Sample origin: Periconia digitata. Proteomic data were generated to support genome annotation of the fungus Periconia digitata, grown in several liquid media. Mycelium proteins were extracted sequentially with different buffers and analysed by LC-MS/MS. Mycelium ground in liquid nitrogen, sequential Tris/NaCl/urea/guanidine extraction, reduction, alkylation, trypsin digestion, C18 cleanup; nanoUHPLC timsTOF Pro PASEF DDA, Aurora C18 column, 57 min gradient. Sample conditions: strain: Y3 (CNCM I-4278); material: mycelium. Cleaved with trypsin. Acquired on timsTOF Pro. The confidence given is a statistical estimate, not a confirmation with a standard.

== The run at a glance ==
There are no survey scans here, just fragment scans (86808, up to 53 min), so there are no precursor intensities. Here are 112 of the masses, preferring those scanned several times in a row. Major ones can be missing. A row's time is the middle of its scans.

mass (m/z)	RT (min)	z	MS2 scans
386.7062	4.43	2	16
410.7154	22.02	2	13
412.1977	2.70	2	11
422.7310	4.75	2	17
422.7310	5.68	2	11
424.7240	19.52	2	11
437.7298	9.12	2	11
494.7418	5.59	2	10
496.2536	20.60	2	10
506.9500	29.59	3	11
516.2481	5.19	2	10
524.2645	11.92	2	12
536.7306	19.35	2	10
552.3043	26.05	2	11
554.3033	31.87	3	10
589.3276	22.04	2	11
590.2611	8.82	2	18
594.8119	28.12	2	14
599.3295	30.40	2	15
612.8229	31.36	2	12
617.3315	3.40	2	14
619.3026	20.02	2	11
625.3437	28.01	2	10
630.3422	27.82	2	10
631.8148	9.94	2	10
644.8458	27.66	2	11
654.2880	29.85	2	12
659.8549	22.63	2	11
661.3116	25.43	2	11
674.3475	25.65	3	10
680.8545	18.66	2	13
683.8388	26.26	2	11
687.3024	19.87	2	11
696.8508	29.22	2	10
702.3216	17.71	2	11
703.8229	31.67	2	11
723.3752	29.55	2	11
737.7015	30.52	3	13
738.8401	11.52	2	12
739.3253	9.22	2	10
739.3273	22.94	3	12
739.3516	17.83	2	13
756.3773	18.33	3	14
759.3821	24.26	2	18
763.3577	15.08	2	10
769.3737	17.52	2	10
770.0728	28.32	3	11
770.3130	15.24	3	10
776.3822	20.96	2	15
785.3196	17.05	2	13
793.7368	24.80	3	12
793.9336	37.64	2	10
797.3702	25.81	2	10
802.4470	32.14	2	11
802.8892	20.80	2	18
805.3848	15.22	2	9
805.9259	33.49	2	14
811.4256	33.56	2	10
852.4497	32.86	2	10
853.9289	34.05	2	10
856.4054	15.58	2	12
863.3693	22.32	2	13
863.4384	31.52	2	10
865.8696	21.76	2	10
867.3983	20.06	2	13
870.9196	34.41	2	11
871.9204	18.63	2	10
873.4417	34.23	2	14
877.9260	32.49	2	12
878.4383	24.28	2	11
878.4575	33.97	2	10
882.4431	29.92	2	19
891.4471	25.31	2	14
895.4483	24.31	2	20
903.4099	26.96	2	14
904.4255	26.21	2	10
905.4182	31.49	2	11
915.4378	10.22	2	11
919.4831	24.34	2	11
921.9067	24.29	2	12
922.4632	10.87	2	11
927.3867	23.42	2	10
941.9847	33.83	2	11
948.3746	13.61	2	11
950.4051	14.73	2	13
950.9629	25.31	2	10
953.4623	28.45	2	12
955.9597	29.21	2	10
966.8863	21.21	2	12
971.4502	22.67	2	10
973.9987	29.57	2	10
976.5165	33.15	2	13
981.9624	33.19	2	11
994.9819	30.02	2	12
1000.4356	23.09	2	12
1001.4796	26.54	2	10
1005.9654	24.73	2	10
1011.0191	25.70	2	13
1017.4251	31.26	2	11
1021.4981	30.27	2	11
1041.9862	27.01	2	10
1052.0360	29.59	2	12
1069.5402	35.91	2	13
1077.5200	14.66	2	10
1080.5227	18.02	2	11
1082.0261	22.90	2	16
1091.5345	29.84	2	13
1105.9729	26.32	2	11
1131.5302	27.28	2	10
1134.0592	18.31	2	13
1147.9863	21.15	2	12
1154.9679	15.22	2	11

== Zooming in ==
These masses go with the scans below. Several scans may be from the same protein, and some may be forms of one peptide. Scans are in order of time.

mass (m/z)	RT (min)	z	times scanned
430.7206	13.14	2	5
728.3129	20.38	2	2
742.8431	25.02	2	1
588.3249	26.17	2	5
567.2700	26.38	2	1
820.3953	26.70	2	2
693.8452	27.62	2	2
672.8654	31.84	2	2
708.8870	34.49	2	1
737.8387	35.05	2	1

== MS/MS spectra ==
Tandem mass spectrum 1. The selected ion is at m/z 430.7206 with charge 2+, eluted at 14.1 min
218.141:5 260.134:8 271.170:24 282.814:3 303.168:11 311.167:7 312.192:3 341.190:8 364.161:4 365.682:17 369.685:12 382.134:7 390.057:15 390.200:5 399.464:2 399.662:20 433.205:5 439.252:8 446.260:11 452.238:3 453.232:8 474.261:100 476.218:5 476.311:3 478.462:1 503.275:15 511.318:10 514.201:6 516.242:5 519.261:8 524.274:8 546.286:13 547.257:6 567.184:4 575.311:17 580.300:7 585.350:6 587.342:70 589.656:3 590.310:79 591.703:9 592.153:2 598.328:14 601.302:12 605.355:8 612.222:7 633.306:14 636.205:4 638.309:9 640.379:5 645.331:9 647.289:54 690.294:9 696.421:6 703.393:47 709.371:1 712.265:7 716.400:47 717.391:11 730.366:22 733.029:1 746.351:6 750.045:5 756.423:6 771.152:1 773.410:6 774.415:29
Fragment matches:
| m/z | ion |
|---|---|
| 474.261 | y4+ |
| 587.342 | y5+ |
| 716.400 | y6+ |
| 773.410 | y7+ |
Likeliest peptide: SGELGELR
Conf.: toss-up
Protein: D-xylose 1-dehydrogenase (NADP(+), D-xylono-1,5-lactone-forming) (PDIGIT_LOCUS3441, A0A9W4U6M9), if the peptide is right

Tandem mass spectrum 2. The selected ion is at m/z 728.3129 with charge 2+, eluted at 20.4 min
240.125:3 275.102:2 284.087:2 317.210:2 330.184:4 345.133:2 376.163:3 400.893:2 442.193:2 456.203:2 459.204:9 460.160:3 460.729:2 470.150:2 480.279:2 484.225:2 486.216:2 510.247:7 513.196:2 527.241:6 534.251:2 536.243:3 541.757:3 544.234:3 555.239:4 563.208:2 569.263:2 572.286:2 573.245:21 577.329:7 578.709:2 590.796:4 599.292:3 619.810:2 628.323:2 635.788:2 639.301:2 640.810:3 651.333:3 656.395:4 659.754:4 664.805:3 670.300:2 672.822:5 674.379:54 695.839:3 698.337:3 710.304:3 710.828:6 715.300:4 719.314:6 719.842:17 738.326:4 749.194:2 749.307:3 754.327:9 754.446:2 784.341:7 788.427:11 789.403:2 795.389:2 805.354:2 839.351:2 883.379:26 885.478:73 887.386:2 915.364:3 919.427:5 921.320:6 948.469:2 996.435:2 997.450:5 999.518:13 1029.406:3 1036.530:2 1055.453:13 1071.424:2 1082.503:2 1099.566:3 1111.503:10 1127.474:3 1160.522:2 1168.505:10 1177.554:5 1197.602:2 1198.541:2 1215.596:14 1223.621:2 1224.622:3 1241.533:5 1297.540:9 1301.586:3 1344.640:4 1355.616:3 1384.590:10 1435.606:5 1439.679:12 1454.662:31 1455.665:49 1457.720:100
Fragment matches:
| m/z | ion |
|---|---|
| 639.301 | y5+ |
| 754.327 | y6+ |
| 883.379 | y7+ |
| 442.193 | y7++ |
| 1111.503 | y9+ |
| 1168.505 | y10+ |
| 1297.540 | y11+ |
| 1384.590 | y12+ |
| 345.133 | b4+ |
| 460.160 | b5+ |
| 573.245 | b6+ |
| 555.239 | b6-H2O+ |
| 1029.406 | b10-H2O+ |
| 719.314 | p-H2O++ |
Likeliest peptide: ASEGDIEDETSFR
Conf.: near certain
Protein: AB hydrolase-1 domain-containing protein (PDIGIT_LOCUS167, A0A9W4XCW9)

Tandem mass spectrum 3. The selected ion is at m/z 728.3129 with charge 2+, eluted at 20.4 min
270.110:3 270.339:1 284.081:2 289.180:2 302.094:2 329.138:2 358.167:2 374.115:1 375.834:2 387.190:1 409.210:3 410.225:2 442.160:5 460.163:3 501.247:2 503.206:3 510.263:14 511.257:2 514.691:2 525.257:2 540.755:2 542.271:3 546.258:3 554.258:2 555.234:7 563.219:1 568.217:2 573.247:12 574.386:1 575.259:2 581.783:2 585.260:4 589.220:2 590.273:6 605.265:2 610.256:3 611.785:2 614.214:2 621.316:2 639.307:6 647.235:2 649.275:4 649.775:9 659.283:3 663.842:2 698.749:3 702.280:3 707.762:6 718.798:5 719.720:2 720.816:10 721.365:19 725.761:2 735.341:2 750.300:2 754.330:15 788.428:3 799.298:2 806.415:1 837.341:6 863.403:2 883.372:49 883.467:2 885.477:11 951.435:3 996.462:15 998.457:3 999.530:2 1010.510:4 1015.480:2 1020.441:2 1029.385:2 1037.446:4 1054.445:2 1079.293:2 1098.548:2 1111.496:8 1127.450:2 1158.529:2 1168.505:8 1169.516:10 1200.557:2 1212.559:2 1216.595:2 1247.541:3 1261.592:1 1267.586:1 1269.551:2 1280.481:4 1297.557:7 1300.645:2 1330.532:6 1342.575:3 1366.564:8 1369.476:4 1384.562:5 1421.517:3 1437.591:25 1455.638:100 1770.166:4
Same precursor as scan 2 and at about the same time. The peaks in common include that scan's b5+, b6+, y5+, y6+, y7+, y10+, y11+ and y12+.
Fragment matches:
| m/z | ion |
|---|---|
| 409.210 | y3+ |
| 510.263 | y4+ |
| 639.307 | y5+ |
| 754.330 | y6+ |
| 883.372 | y7+ |
| 996.462 | y8+ |
| 1168.505 | y10+ |
| 1297.557 | y11+ |
| 649.275 | y11++ |
| 1384.562 | y12+ |
| 460.163 | b5+ |
| 573.247 | b6+ |
| 702.280 | b7+ |
| 1366.564 | y12-H2O+ |
| 270.110 | b3-H2O+ |
| 442.160 | b5-H2O+ |
| 555.234 | b6-H2O+ |
| 799.298 | b8-H2O+ |
| 1029.385 | b10-H2O+ |
| 302.094 | internal EGD |
| 374.115 | internal EDE |
| 1169.516 | y10+ isotope |
Likeliest peptide: ASEGDIEDETSFR
Conf.: near certain
Protein: AB hydrolase-1 domain-containing protein (PDIGIT_LOCUS167, A0A9W4XCW9)

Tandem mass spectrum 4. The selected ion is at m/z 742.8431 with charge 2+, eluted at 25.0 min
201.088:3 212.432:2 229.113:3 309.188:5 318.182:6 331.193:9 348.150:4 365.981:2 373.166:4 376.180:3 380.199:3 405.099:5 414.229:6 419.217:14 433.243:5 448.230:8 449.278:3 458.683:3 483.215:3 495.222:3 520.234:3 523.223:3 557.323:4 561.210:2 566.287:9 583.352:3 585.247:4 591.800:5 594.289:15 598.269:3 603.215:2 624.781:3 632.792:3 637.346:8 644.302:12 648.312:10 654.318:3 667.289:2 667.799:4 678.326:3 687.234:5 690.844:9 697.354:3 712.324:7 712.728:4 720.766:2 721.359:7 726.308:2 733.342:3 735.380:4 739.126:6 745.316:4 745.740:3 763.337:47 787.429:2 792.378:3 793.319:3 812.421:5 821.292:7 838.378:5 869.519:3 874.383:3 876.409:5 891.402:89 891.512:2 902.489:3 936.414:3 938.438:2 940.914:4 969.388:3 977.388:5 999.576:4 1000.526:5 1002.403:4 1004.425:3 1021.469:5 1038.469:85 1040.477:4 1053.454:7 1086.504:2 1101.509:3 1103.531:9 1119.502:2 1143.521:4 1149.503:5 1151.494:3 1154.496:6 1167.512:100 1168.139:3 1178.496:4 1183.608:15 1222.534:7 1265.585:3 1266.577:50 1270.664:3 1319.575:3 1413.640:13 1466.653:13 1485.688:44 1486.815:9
Fragment matches:
| m/z | ion |
|---|---|
| 331.193 | y3+ |
| 648.312 | y6+ |
| 763.337 | y7+ |
| 891.402 | y8+ |
| 1038.469 | y9+ |
| 1167.512 | y10+ |
| 1266.577 | y11+ |
| 1413.640 | y12+ |
| 318.182 | b3+ |
| 594.289 | b5+ |
| 938.438 | b8+ |
| 1053.454 | b9+ |
| 1154.496 | b10+ |
| 414.229 | y4-H2O+ |
| 373.166 | y7-H2O++ |
| 874.383 | y8-NH3+ |
| 1149.503 | y10-H2O+ |
| 624.781 | y11-H2O++ |
Likeliest peptide: AFVEFQDTDTPSK
Conf.: near certain
Protein: Thiaminase-2/PQQC domain-containing protein (PDIGIT_LOCUS7945, A0A9W4UFA2)

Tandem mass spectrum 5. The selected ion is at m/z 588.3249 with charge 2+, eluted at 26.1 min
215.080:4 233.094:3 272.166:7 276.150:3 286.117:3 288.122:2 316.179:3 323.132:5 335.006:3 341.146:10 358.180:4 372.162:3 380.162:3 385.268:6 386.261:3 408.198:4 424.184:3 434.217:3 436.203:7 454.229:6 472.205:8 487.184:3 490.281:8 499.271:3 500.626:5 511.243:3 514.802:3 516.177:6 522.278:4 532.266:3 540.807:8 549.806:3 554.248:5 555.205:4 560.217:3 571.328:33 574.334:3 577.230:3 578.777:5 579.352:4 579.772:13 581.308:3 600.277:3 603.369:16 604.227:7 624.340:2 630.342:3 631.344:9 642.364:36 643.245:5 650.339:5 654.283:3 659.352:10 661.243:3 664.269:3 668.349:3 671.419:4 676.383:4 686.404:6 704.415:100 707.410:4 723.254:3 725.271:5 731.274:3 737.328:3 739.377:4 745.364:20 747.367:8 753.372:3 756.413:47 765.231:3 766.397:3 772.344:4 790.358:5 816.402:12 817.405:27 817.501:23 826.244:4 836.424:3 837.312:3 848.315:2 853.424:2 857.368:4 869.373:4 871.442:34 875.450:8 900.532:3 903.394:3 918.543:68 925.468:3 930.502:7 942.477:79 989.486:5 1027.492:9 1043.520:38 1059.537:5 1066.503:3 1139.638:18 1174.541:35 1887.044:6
Fragment matches:
| m/z | ion |
|---|---|
| 490.281 | y4+ |
| 603.369 | y5+ |
| 704.415 | y6+ |
| 817.501 | y7+ |
| 918.543 | y8+ |
| 686.404 | y6-H2O+ |
| 900.532 | y8-H2O+ |
| 514.802 | y9-H2O++ |
| 341.146 | b3-H2O+ |
| 454.229 | b4-H2O+ |
| 668.349 | b6-H2O+ |
Likeliest peptide: EQTITLETLK
Conf.: near certain
Protein: Glutamyl-tRNA amidotransferase complex subunit Gta3 domain-containing protein (PDIGIT_LOCUS1618, A0A9W4XQ61)

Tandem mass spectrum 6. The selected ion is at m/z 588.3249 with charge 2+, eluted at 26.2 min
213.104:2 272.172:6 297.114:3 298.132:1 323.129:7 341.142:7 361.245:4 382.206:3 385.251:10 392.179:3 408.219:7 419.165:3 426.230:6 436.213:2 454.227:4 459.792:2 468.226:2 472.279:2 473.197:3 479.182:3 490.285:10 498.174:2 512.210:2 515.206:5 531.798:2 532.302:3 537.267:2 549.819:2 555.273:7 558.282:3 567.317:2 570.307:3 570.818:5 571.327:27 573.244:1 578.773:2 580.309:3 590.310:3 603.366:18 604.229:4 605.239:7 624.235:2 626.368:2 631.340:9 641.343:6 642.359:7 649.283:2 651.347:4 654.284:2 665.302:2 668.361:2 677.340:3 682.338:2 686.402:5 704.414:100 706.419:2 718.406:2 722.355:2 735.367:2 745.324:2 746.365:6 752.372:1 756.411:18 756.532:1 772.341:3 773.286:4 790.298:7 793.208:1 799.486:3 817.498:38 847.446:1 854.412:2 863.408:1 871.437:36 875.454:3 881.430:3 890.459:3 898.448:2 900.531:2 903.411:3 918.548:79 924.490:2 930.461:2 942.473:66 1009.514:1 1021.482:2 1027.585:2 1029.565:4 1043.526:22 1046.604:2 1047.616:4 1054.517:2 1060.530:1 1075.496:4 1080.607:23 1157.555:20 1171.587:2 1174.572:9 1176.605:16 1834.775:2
The same precursor as scan 5 and at about the same time. Shared peaks include scan 5's y4+, y5+, y6+, y7+ and y8+.
Fragment matches:
| m/z | ion |
|---|---|
| 361.245 | y3+ |
| 490.285 | y4+ |
| 603.366 | y5+ |
| 704.414 | y6+ |
| 817.498 | y7+ |
| 918.548 | y8+ |
| 1046.604 | y9+ |
| 472.279 | y4-H2O+ |
| 686.402 | y6-H2O+ |
| 799.486 | y7-H2O+ |
| 900.531 | y8-H2O+ |
| 341.142 | b3-H2O+ |
| 454.227 | b4-H2O+ |
| 555.273 | b5-H2O+ |
| 668.361 | b6-H2O+ |
| 898.448 | b8-H2O+ |
Likeliest peptide: EQTITLETLK
Conf.: near certain
Protein: Glutamyl-tRNA amidotransferase complex subunit Gta3 domain-containing protein (PDIGIT_LOCUS1618, A0A9W4XQ61)

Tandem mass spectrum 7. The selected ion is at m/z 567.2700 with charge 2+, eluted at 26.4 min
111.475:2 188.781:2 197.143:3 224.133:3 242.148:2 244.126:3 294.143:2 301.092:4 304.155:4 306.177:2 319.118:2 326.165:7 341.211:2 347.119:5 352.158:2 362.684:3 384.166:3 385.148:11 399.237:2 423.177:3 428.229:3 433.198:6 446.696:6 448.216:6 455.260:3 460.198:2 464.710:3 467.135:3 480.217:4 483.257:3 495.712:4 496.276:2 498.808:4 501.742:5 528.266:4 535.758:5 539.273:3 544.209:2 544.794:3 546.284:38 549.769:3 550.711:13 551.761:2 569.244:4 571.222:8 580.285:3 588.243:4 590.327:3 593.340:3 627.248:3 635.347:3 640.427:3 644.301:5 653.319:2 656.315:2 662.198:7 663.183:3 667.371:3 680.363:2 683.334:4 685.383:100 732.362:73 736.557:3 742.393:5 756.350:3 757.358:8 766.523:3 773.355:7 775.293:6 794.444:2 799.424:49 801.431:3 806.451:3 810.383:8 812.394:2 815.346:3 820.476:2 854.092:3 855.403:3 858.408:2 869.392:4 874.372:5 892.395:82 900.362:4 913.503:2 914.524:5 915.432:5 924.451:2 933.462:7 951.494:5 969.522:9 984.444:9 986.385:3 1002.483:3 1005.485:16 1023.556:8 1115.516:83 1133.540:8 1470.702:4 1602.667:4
Fragment matches:
| m/z | ion |
|---|---|
| 304.155 | y2+ |
| 433.198 | y3+ |
| 546.284 | y4+ |
| 732.362 | y5+ |
| 892.395 | y6+ |
| 446.696 | y6++ |
| 1005.485 | y7+ |
| 242.148 | b2+ |
| 528.266 | y4-H2O+ |
| 874.372 | y6-H2O+ |
| 384.166 | b3-H2O+ |
| 385.148 | b3-NH3+ |
| 571.222 | b4-NH3+ |
| 683.334 | b5-H2O+ |
| 460.198 | internal IC[Carbamidomethyl]W |
Likeliest peptide: QIC[Carbamidomethyl]WLEER
Conf.: very likely
Protein: Thiaminase-2/PQQC domain-containing protein (PDIGIT_LOCUS7945, A0A9W4UFA2)

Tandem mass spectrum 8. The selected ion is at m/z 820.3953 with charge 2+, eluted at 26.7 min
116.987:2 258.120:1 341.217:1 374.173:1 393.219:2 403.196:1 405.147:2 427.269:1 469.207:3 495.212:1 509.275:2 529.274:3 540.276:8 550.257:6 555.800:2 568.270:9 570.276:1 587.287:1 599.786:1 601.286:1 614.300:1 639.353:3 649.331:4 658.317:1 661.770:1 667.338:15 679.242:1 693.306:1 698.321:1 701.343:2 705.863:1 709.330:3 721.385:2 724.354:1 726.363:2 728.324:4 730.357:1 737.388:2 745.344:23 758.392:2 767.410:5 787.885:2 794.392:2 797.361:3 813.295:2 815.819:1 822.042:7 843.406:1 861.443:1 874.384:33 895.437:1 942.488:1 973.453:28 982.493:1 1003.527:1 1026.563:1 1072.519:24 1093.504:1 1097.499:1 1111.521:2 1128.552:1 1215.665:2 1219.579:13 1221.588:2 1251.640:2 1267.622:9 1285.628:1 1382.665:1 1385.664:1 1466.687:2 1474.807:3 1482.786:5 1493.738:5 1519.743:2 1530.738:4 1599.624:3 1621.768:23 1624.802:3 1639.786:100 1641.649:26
Fragment matches:
| m/z | ion |
|---|---|
| 529.274 | y4+ |
| 658.317 | y5+ |
| 745.344 | y6+ |
| 874.384 | y7+ |
| 973.453 | y8+ |
| 1072.519 | y9+ |
| 1219.579 | y10+ |
| 1382.665 | y11+ |
| 568.270 | b5+ |
| 667.338 | b6+ |
| 895.437 | b8+ |
| 982.493 | b9+ |
| 1111.521 | b10+ |
| 1267.622 | b11+ |
| 728.324 | y6-NH3+ |
| 601.286 | y10-H2O++ |
| 1466.687 | y12-NH3+ |
| 403.196 | b4-H2O+ |
| 550.257 | b5-H2O+ |
| 649.331 | b6-H2O+ |
| 1093.504 | b10-H2O+ |
| 540.276 | a5+ |
| 1639.786 | p+ |
| 469.207 | internal GTYF |
| 509.275 | internal YFVV |
Likeliest peptide: VGTYFVVESERPQE
Conf.: near certain
Protein: Glutamyl-tRNA amidotransferase complex subunit Gta3 domain-containing protein (PDIGIT_LOCUS1618, A0A9W4XQ61)

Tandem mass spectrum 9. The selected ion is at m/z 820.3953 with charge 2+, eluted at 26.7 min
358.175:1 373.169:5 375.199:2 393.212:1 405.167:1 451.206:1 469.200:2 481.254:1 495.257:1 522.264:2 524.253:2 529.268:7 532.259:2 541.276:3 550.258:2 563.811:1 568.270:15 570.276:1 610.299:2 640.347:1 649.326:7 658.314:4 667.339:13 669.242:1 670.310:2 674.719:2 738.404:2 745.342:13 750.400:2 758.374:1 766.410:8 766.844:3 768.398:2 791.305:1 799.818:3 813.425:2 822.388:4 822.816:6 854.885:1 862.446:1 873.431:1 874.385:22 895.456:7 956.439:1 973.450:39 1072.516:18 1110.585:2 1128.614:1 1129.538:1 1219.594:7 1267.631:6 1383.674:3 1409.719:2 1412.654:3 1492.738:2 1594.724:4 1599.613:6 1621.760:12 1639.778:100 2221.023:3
The same precursor as scan 8 and at about the same time. Shared peaks include that scan's b11+, y4+, y5+, y6+, y7+, y8+, y9+ and y10+.
Fragment matches:
| m/z | ion |
|---|---|
| 373.169 | y3+ |
| 529.268 | y4+ |
| 658.314 | y5+ |
| 745.342 | y6+ |
| 874.385 | y7+ |
| 973.450 | y8+ |
| 1072.516 | y9+ |
| 1219.594 | y10+ |
| 610.299 | y10++ |
| 568.270 | b5+ |
| 667.339 | b6+ |
| 766.410 | b7+ |
| 895.456 | b8+ |
| 1267.631 | b11+ |
| 1492.738 | b13+ |
| 956.439 | y8-NH3+ |
| 550.258 | b5-H2O+ |
| 649.326 | b6-H2O+ |
| 1639.778 | p+ |
Likeliest peptide: VGTYFVVESERPQE
Conf.: near certain
Protein: Glutamyl-tRNA amidotransferase complex subunit Gta3 domain-containing protein (PDIGIT_LOCUS1618, A0A9W4XQ61)

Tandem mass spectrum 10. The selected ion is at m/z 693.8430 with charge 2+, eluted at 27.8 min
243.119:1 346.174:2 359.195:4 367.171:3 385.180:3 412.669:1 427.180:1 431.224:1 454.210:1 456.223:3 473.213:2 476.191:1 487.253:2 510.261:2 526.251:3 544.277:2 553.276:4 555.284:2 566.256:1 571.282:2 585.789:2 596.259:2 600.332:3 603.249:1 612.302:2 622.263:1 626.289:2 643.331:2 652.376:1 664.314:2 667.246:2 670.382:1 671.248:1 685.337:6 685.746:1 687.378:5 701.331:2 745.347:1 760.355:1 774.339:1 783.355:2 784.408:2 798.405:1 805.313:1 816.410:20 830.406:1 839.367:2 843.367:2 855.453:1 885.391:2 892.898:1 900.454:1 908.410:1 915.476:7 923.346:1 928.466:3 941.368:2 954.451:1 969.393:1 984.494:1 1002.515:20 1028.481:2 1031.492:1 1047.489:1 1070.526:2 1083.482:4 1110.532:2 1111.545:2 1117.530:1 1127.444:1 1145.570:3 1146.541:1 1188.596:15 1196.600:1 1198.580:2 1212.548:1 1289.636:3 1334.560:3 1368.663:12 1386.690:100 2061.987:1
Fragment matches:
| m/z | ion |
|---|---|
| 359.195 | y3+ |
| 487.253 | y4+ |
| 600.332 | y5+ |
| 687.378 | y6+ |
| 816.410 | y7+ |
| 915.476 | y8+ |
| 1002.515 | y9+ |
| 1188.596 | y10+ |
| 1289.636 | y11+ |
| 385.180 | b3+ |
| 571.282 | b5+ |
| 900.454 | b8+ |
| 1028.481 | b9+ |
| 798.405 | y7-H2O+ |
| 984.494 | y9-H2O+ |
| 585.789 | y10-H2O++ |
| 367.171 | b3-H2O+ |
| 454.210 | b4-H2O+ |
| 553.276 | b5-H2O+ |
| 685.337 | p-NH3++ |
| 1386.690 | p+ |
Likeliest peptide: PTWSVESLQPSR
Conf.: near certain
Protein: Glutamyl-tRNA amidotransferase complex subunit Gta3 domain-containing protein (PDIGIT_LOCUS1618, A0A9W4XQ61)

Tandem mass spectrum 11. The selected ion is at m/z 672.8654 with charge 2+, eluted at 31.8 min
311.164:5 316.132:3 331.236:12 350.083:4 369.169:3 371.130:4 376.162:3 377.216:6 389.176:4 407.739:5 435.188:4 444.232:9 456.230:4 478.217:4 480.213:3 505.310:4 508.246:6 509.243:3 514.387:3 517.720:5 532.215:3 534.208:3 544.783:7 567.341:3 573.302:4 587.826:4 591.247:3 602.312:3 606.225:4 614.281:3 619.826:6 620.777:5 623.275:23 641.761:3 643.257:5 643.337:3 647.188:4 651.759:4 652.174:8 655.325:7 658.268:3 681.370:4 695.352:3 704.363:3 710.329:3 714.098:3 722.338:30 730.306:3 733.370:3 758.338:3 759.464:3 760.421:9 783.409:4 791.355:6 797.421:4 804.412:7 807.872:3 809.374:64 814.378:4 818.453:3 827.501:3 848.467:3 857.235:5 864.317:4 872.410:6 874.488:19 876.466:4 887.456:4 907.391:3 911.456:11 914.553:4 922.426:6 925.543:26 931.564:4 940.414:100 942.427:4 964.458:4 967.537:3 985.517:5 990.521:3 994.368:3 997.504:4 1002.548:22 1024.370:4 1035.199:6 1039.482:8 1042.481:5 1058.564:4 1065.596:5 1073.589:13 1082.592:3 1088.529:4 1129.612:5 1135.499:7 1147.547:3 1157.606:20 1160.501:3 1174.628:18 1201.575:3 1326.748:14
Fragment matches:
| m/z | ion |
|---|---|
| 331.236 | y3+ |
| 759.464 | y7+ |
| 874.488 | y8+ |
| 1002.548 | y9+ |
| 1073.589 | y10+ |
| 1174.628 | y11+ |
| 587.826 | y11++ |
| 985.517 | y9-NH3+ |
| 1157.606 | y11-NH3+ |
| 681.370 | b7-H2O+ |
Likeliest peptide: AVTAQDLDSILAK
Conf.: near certain
Protein: Glutamyl-tRNA amidotransferase complex subunit Gta3 domain-containing protein (PDIGIT_LOCUS1618, A0A9W4XQ61)

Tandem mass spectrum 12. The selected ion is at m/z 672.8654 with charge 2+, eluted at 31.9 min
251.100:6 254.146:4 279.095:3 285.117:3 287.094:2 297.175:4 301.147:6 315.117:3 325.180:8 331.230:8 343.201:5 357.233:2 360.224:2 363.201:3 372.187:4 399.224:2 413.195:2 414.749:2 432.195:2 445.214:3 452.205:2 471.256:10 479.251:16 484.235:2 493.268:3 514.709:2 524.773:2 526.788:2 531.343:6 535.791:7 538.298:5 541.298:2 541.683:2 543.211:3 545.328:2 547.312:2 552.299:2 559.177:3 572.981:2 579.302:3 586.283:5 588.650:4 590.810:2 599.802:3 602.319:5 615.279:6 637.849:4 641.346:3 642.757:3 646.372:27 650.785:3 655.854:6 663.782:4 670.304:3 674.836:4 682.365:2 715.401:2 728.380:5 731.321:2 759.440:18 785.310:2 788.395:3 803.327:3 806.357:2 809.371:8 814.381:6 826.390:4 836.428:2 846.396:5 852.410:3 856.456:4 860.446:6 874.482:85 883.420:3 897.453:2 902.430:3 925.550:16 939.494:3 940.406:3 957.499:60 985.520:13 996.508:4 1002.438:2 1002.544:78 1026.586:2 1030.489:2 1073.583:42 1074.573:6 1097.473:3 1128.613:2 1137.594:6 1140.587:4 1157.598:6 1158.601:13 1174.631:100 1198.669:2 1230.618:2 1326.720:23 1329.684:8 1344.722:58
The same precursor as scan 11 and at about the same time. Shared peaks include scan 11's y3+, y8+, y9+, y10+ and y11+.
Fragment matches:
| m/z | ion |
|---|---|
| 331.230 | y3+ |
| 531.343 | y5+ |
| 646.372 | y6+ |
| 874.482 | y8+ |
| 1002.544 | y9+ |
| 1073.583 | y10+ |
| 1174.631 | y11+ |
| 343.201 | b4+ |
| 471.256 | b5+ |
| 586.283 | b6+ |
| 814.381 | b8+ |
| 985.520 | y9-NH3+ |
| 493.268 | y9-NH3++ |
| 1157.598 | y11-NH3+ |
| 579.302 | y11-NH3++ |
| 254.146 | b3-H2O+ |
| 883.420 | b9-H2O+ |
| 996.508 | b10-H2O+ |
Likeliest peptide: AVTAQDLDSILAK
Conf.: near certain
Protein: Glutamyl-tRNA amidotransferase complex subunit Gta3 domain-containing protein (PDIGIT_LOCUS1618, A0A9W4XQ61)

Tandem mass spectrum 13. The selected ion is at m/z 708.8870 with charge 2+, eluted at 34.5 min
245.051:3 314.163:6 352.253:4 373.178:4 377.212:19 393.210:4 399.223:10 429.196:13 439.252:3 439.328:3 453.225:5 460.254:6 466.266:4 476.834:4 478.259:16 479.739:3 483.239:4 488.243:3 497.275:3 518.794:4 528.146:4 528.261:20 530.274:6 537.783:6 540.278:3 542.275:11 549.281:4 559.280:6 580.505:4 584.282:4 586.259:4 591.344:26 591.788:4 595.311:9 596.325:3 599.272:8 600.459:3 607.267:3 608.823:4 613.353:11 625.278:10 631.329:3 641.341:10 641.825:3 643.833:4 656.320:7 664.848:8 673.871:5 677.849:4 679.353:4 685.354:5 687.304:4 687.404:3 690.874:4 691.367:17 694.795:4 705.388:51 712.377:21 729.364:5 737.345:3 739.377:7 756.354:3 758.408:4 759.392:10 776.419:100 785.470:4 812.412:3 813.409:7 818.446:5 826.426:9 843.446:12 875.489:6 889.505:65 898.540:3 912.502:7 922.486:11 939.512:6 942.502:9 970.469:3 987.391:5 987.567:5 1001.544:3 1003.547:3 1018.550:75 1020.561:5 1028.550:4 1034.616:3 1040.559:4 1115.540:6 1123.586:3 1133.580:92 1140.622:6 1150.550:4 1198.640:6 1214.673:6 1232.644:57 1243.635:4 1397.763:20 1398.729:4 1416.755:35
Fragment matches:
| m/z | ion |
|---|---|
| 377.212 | y3+ |
| 478.259 | y4+ |
| 591.344 | y5+ |
| 705.388 | y6+ |
| 776.419 | y7+ |
| 889.505 | y8+ |
| 1018.550 | y9+ |
| 1133.580 | y10+ |
| 1232.644 | y11+ |
| 399.223 | b4+ |
| 528.261 | b5+ |
| 641.341 | b6+ |
| 712.377 | b7+ |
| 826.426 | b8+ |
| 939.512 | b9+ |
| 1040.559 | b10+ |
| 460.254 | y4-H2O+ |
| 758.408 | y7-H2O+ |
| 759.392 | y7-NH3+ |
| 664.848 | y12-NH3++ |
| 922.486 | b9-NH3+ |
| 1123.586 | b11-H2O+ |
| 613.353 | a6+ |
| 1416.755 | p+ |
| 429.196 | internal DELA |
Likeliest peptide: ALVDELANITTTR
Conf.: near certain
Protein: Thiaminase-2/PQQC domain-containing protein (PDIGIT_LOCUS7945, A0A9W4UFA2)

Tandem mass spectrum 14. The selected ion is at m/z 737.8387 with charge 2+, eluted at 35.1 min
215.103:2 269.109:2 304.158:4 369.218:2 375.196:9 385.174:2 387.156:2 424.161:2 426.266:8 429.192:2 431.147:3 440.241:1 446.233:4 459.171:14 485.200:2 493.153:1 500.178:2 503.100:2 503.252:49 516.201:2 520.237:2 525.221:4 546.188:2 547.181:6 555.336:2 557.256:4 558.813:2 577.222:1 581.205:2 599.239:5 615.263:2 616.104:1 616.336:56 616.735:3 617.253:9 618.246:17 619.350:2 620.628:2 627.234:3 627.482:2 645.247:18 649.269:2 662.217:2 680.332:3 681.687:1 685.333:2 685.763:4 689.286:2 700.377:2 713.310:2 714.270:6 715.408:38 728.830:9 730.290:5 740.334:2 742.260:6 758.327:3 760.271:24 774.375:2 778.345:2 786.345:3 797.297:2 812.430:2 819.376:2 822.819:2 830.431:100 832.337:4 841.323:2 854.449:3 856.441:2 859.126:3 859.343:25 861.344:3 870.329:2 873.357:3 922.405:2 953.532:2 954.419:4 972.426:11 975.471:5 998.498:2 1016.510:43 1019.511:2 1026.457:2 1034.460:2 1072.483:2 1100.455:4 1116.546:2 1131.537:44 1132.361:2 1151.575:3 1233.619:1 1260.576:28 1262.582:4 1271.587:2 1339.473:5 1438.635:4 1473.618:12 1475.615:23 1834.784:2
Fragment matches:
| m/z | ion |
|---|---|
| 304.158 | y2+ |
| 375.196 | y3+ |
| 446.233 | y4+ |
| 503.252 | y5+ |
| 616.336 | y6+ |
| 715.408 | y7+ |
| 830.431 | y8+ |
| 1016.510 | y9+ |
| 1131.537 | y10+ |
| 1260.576 | y11+ |
| 680.332 | y12++ |
| 215.103 | b2+ |
| 459.171 | b4+ |
| 645.247 | b5+ |
| 760.271 | b6+ |
| 859.343 | b7+ |
| 972.426 | b8+ |
| 812.430 | y8-H2O+ |
| 998.498 | y9-H2O+ |
| 627.234 | b5-H2O+ |
| 742.260 | b6-H2O+ |
| 841.323 | b7-H2O+ |
| 954.419 | b8-H2O+ |
| 617.253 | a5+ |
| 728.830 | p-H2O++ |
Likeliest peptide: DVEDWDVLGAAER
Conf.: near certain
Protein: Glutamyl-tRNA amidotransferase complex subunit Gta3 domain-containing protein (PDIGIT_LOCUS1618, A0A9W4XQ61)

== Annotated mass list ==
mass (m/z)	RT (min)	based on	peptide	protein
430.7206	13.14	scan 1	SGELGELR (uncertain)	D-xylose 1-dehydrogenase (NADP(+), D-xylono-1,5-lactone-forming) (A0A9W4U6M9), if the peptide is right
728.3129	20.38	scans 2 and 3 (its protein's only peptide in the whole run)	ASEGDIEDETSFR	AB hydrolase-1 domain-containing protein (A0A9W4XCW9) (rests on one peptide)
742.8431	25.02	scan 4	AFVEFQDTDTPSK	Thiaminase-2/PQQC domain-containing protein (A0A9W4UFA2)
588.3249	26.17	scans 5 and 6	EQTITLETLK	Glutamyl-tRNA amidotransferase complex subunit Gta3 domain-containing protein (A0A9W4XQ61)
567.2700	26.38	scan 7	QIC[Carbamidomethyl]WLEER	Thiaminase-2/PQQC domain-containing protein (A0A9W4UFA2)
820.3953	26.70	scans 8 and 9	VGTYFVVESERPQE	Glutamyl-tRNA amidotransferase complex subunit Gta3 domain-containing protein (A0A9W4XQ61)
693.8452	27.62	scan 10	PTWSVESLQPSR	Glutamyl-tRNA amidotransferase complex subunit Gta3 domain-containing protein (A0A9W4XQ61)
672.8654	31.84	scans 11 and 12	AVTAQDLDSILAK	Glutamyl-tRNA amidotransferase complex subunit Gta3 domain-containing protein (A0A9W4XQ61)
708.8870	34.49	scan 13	ALVDELANITTTR	Thiaminase-2/PQQC domain-containing protein (A0A9W4UFA2)
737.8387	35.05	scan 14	DVEDWDVLGAAER	Glutamyl-tRNA amidotransferase complex subunit Gta3 domain-containing protein (A0A9W4XQ61)

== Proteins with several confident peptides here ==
- Scans 4, 7 and 13: 3 peptides of Thiaminase-2/PQQC domain-containing protein (PDIGIT_LOCUS7945, A0A9W4UFA2). These scans cover residues 12-24, 328-340 and 355-362 of its 454 residues.
- Scans 5, 6, 8, 9, 10, 11, 12 and 14: 5 peptides of Glutamyl-tRNA amidotransferase complex subunit Gta3 domain-containing protein (PDIGIT_LOCUS1618, A0A9W4XQ61). These scans cover residues 39-63, 136-145, 172-184 and 186-199 of its 199 residues.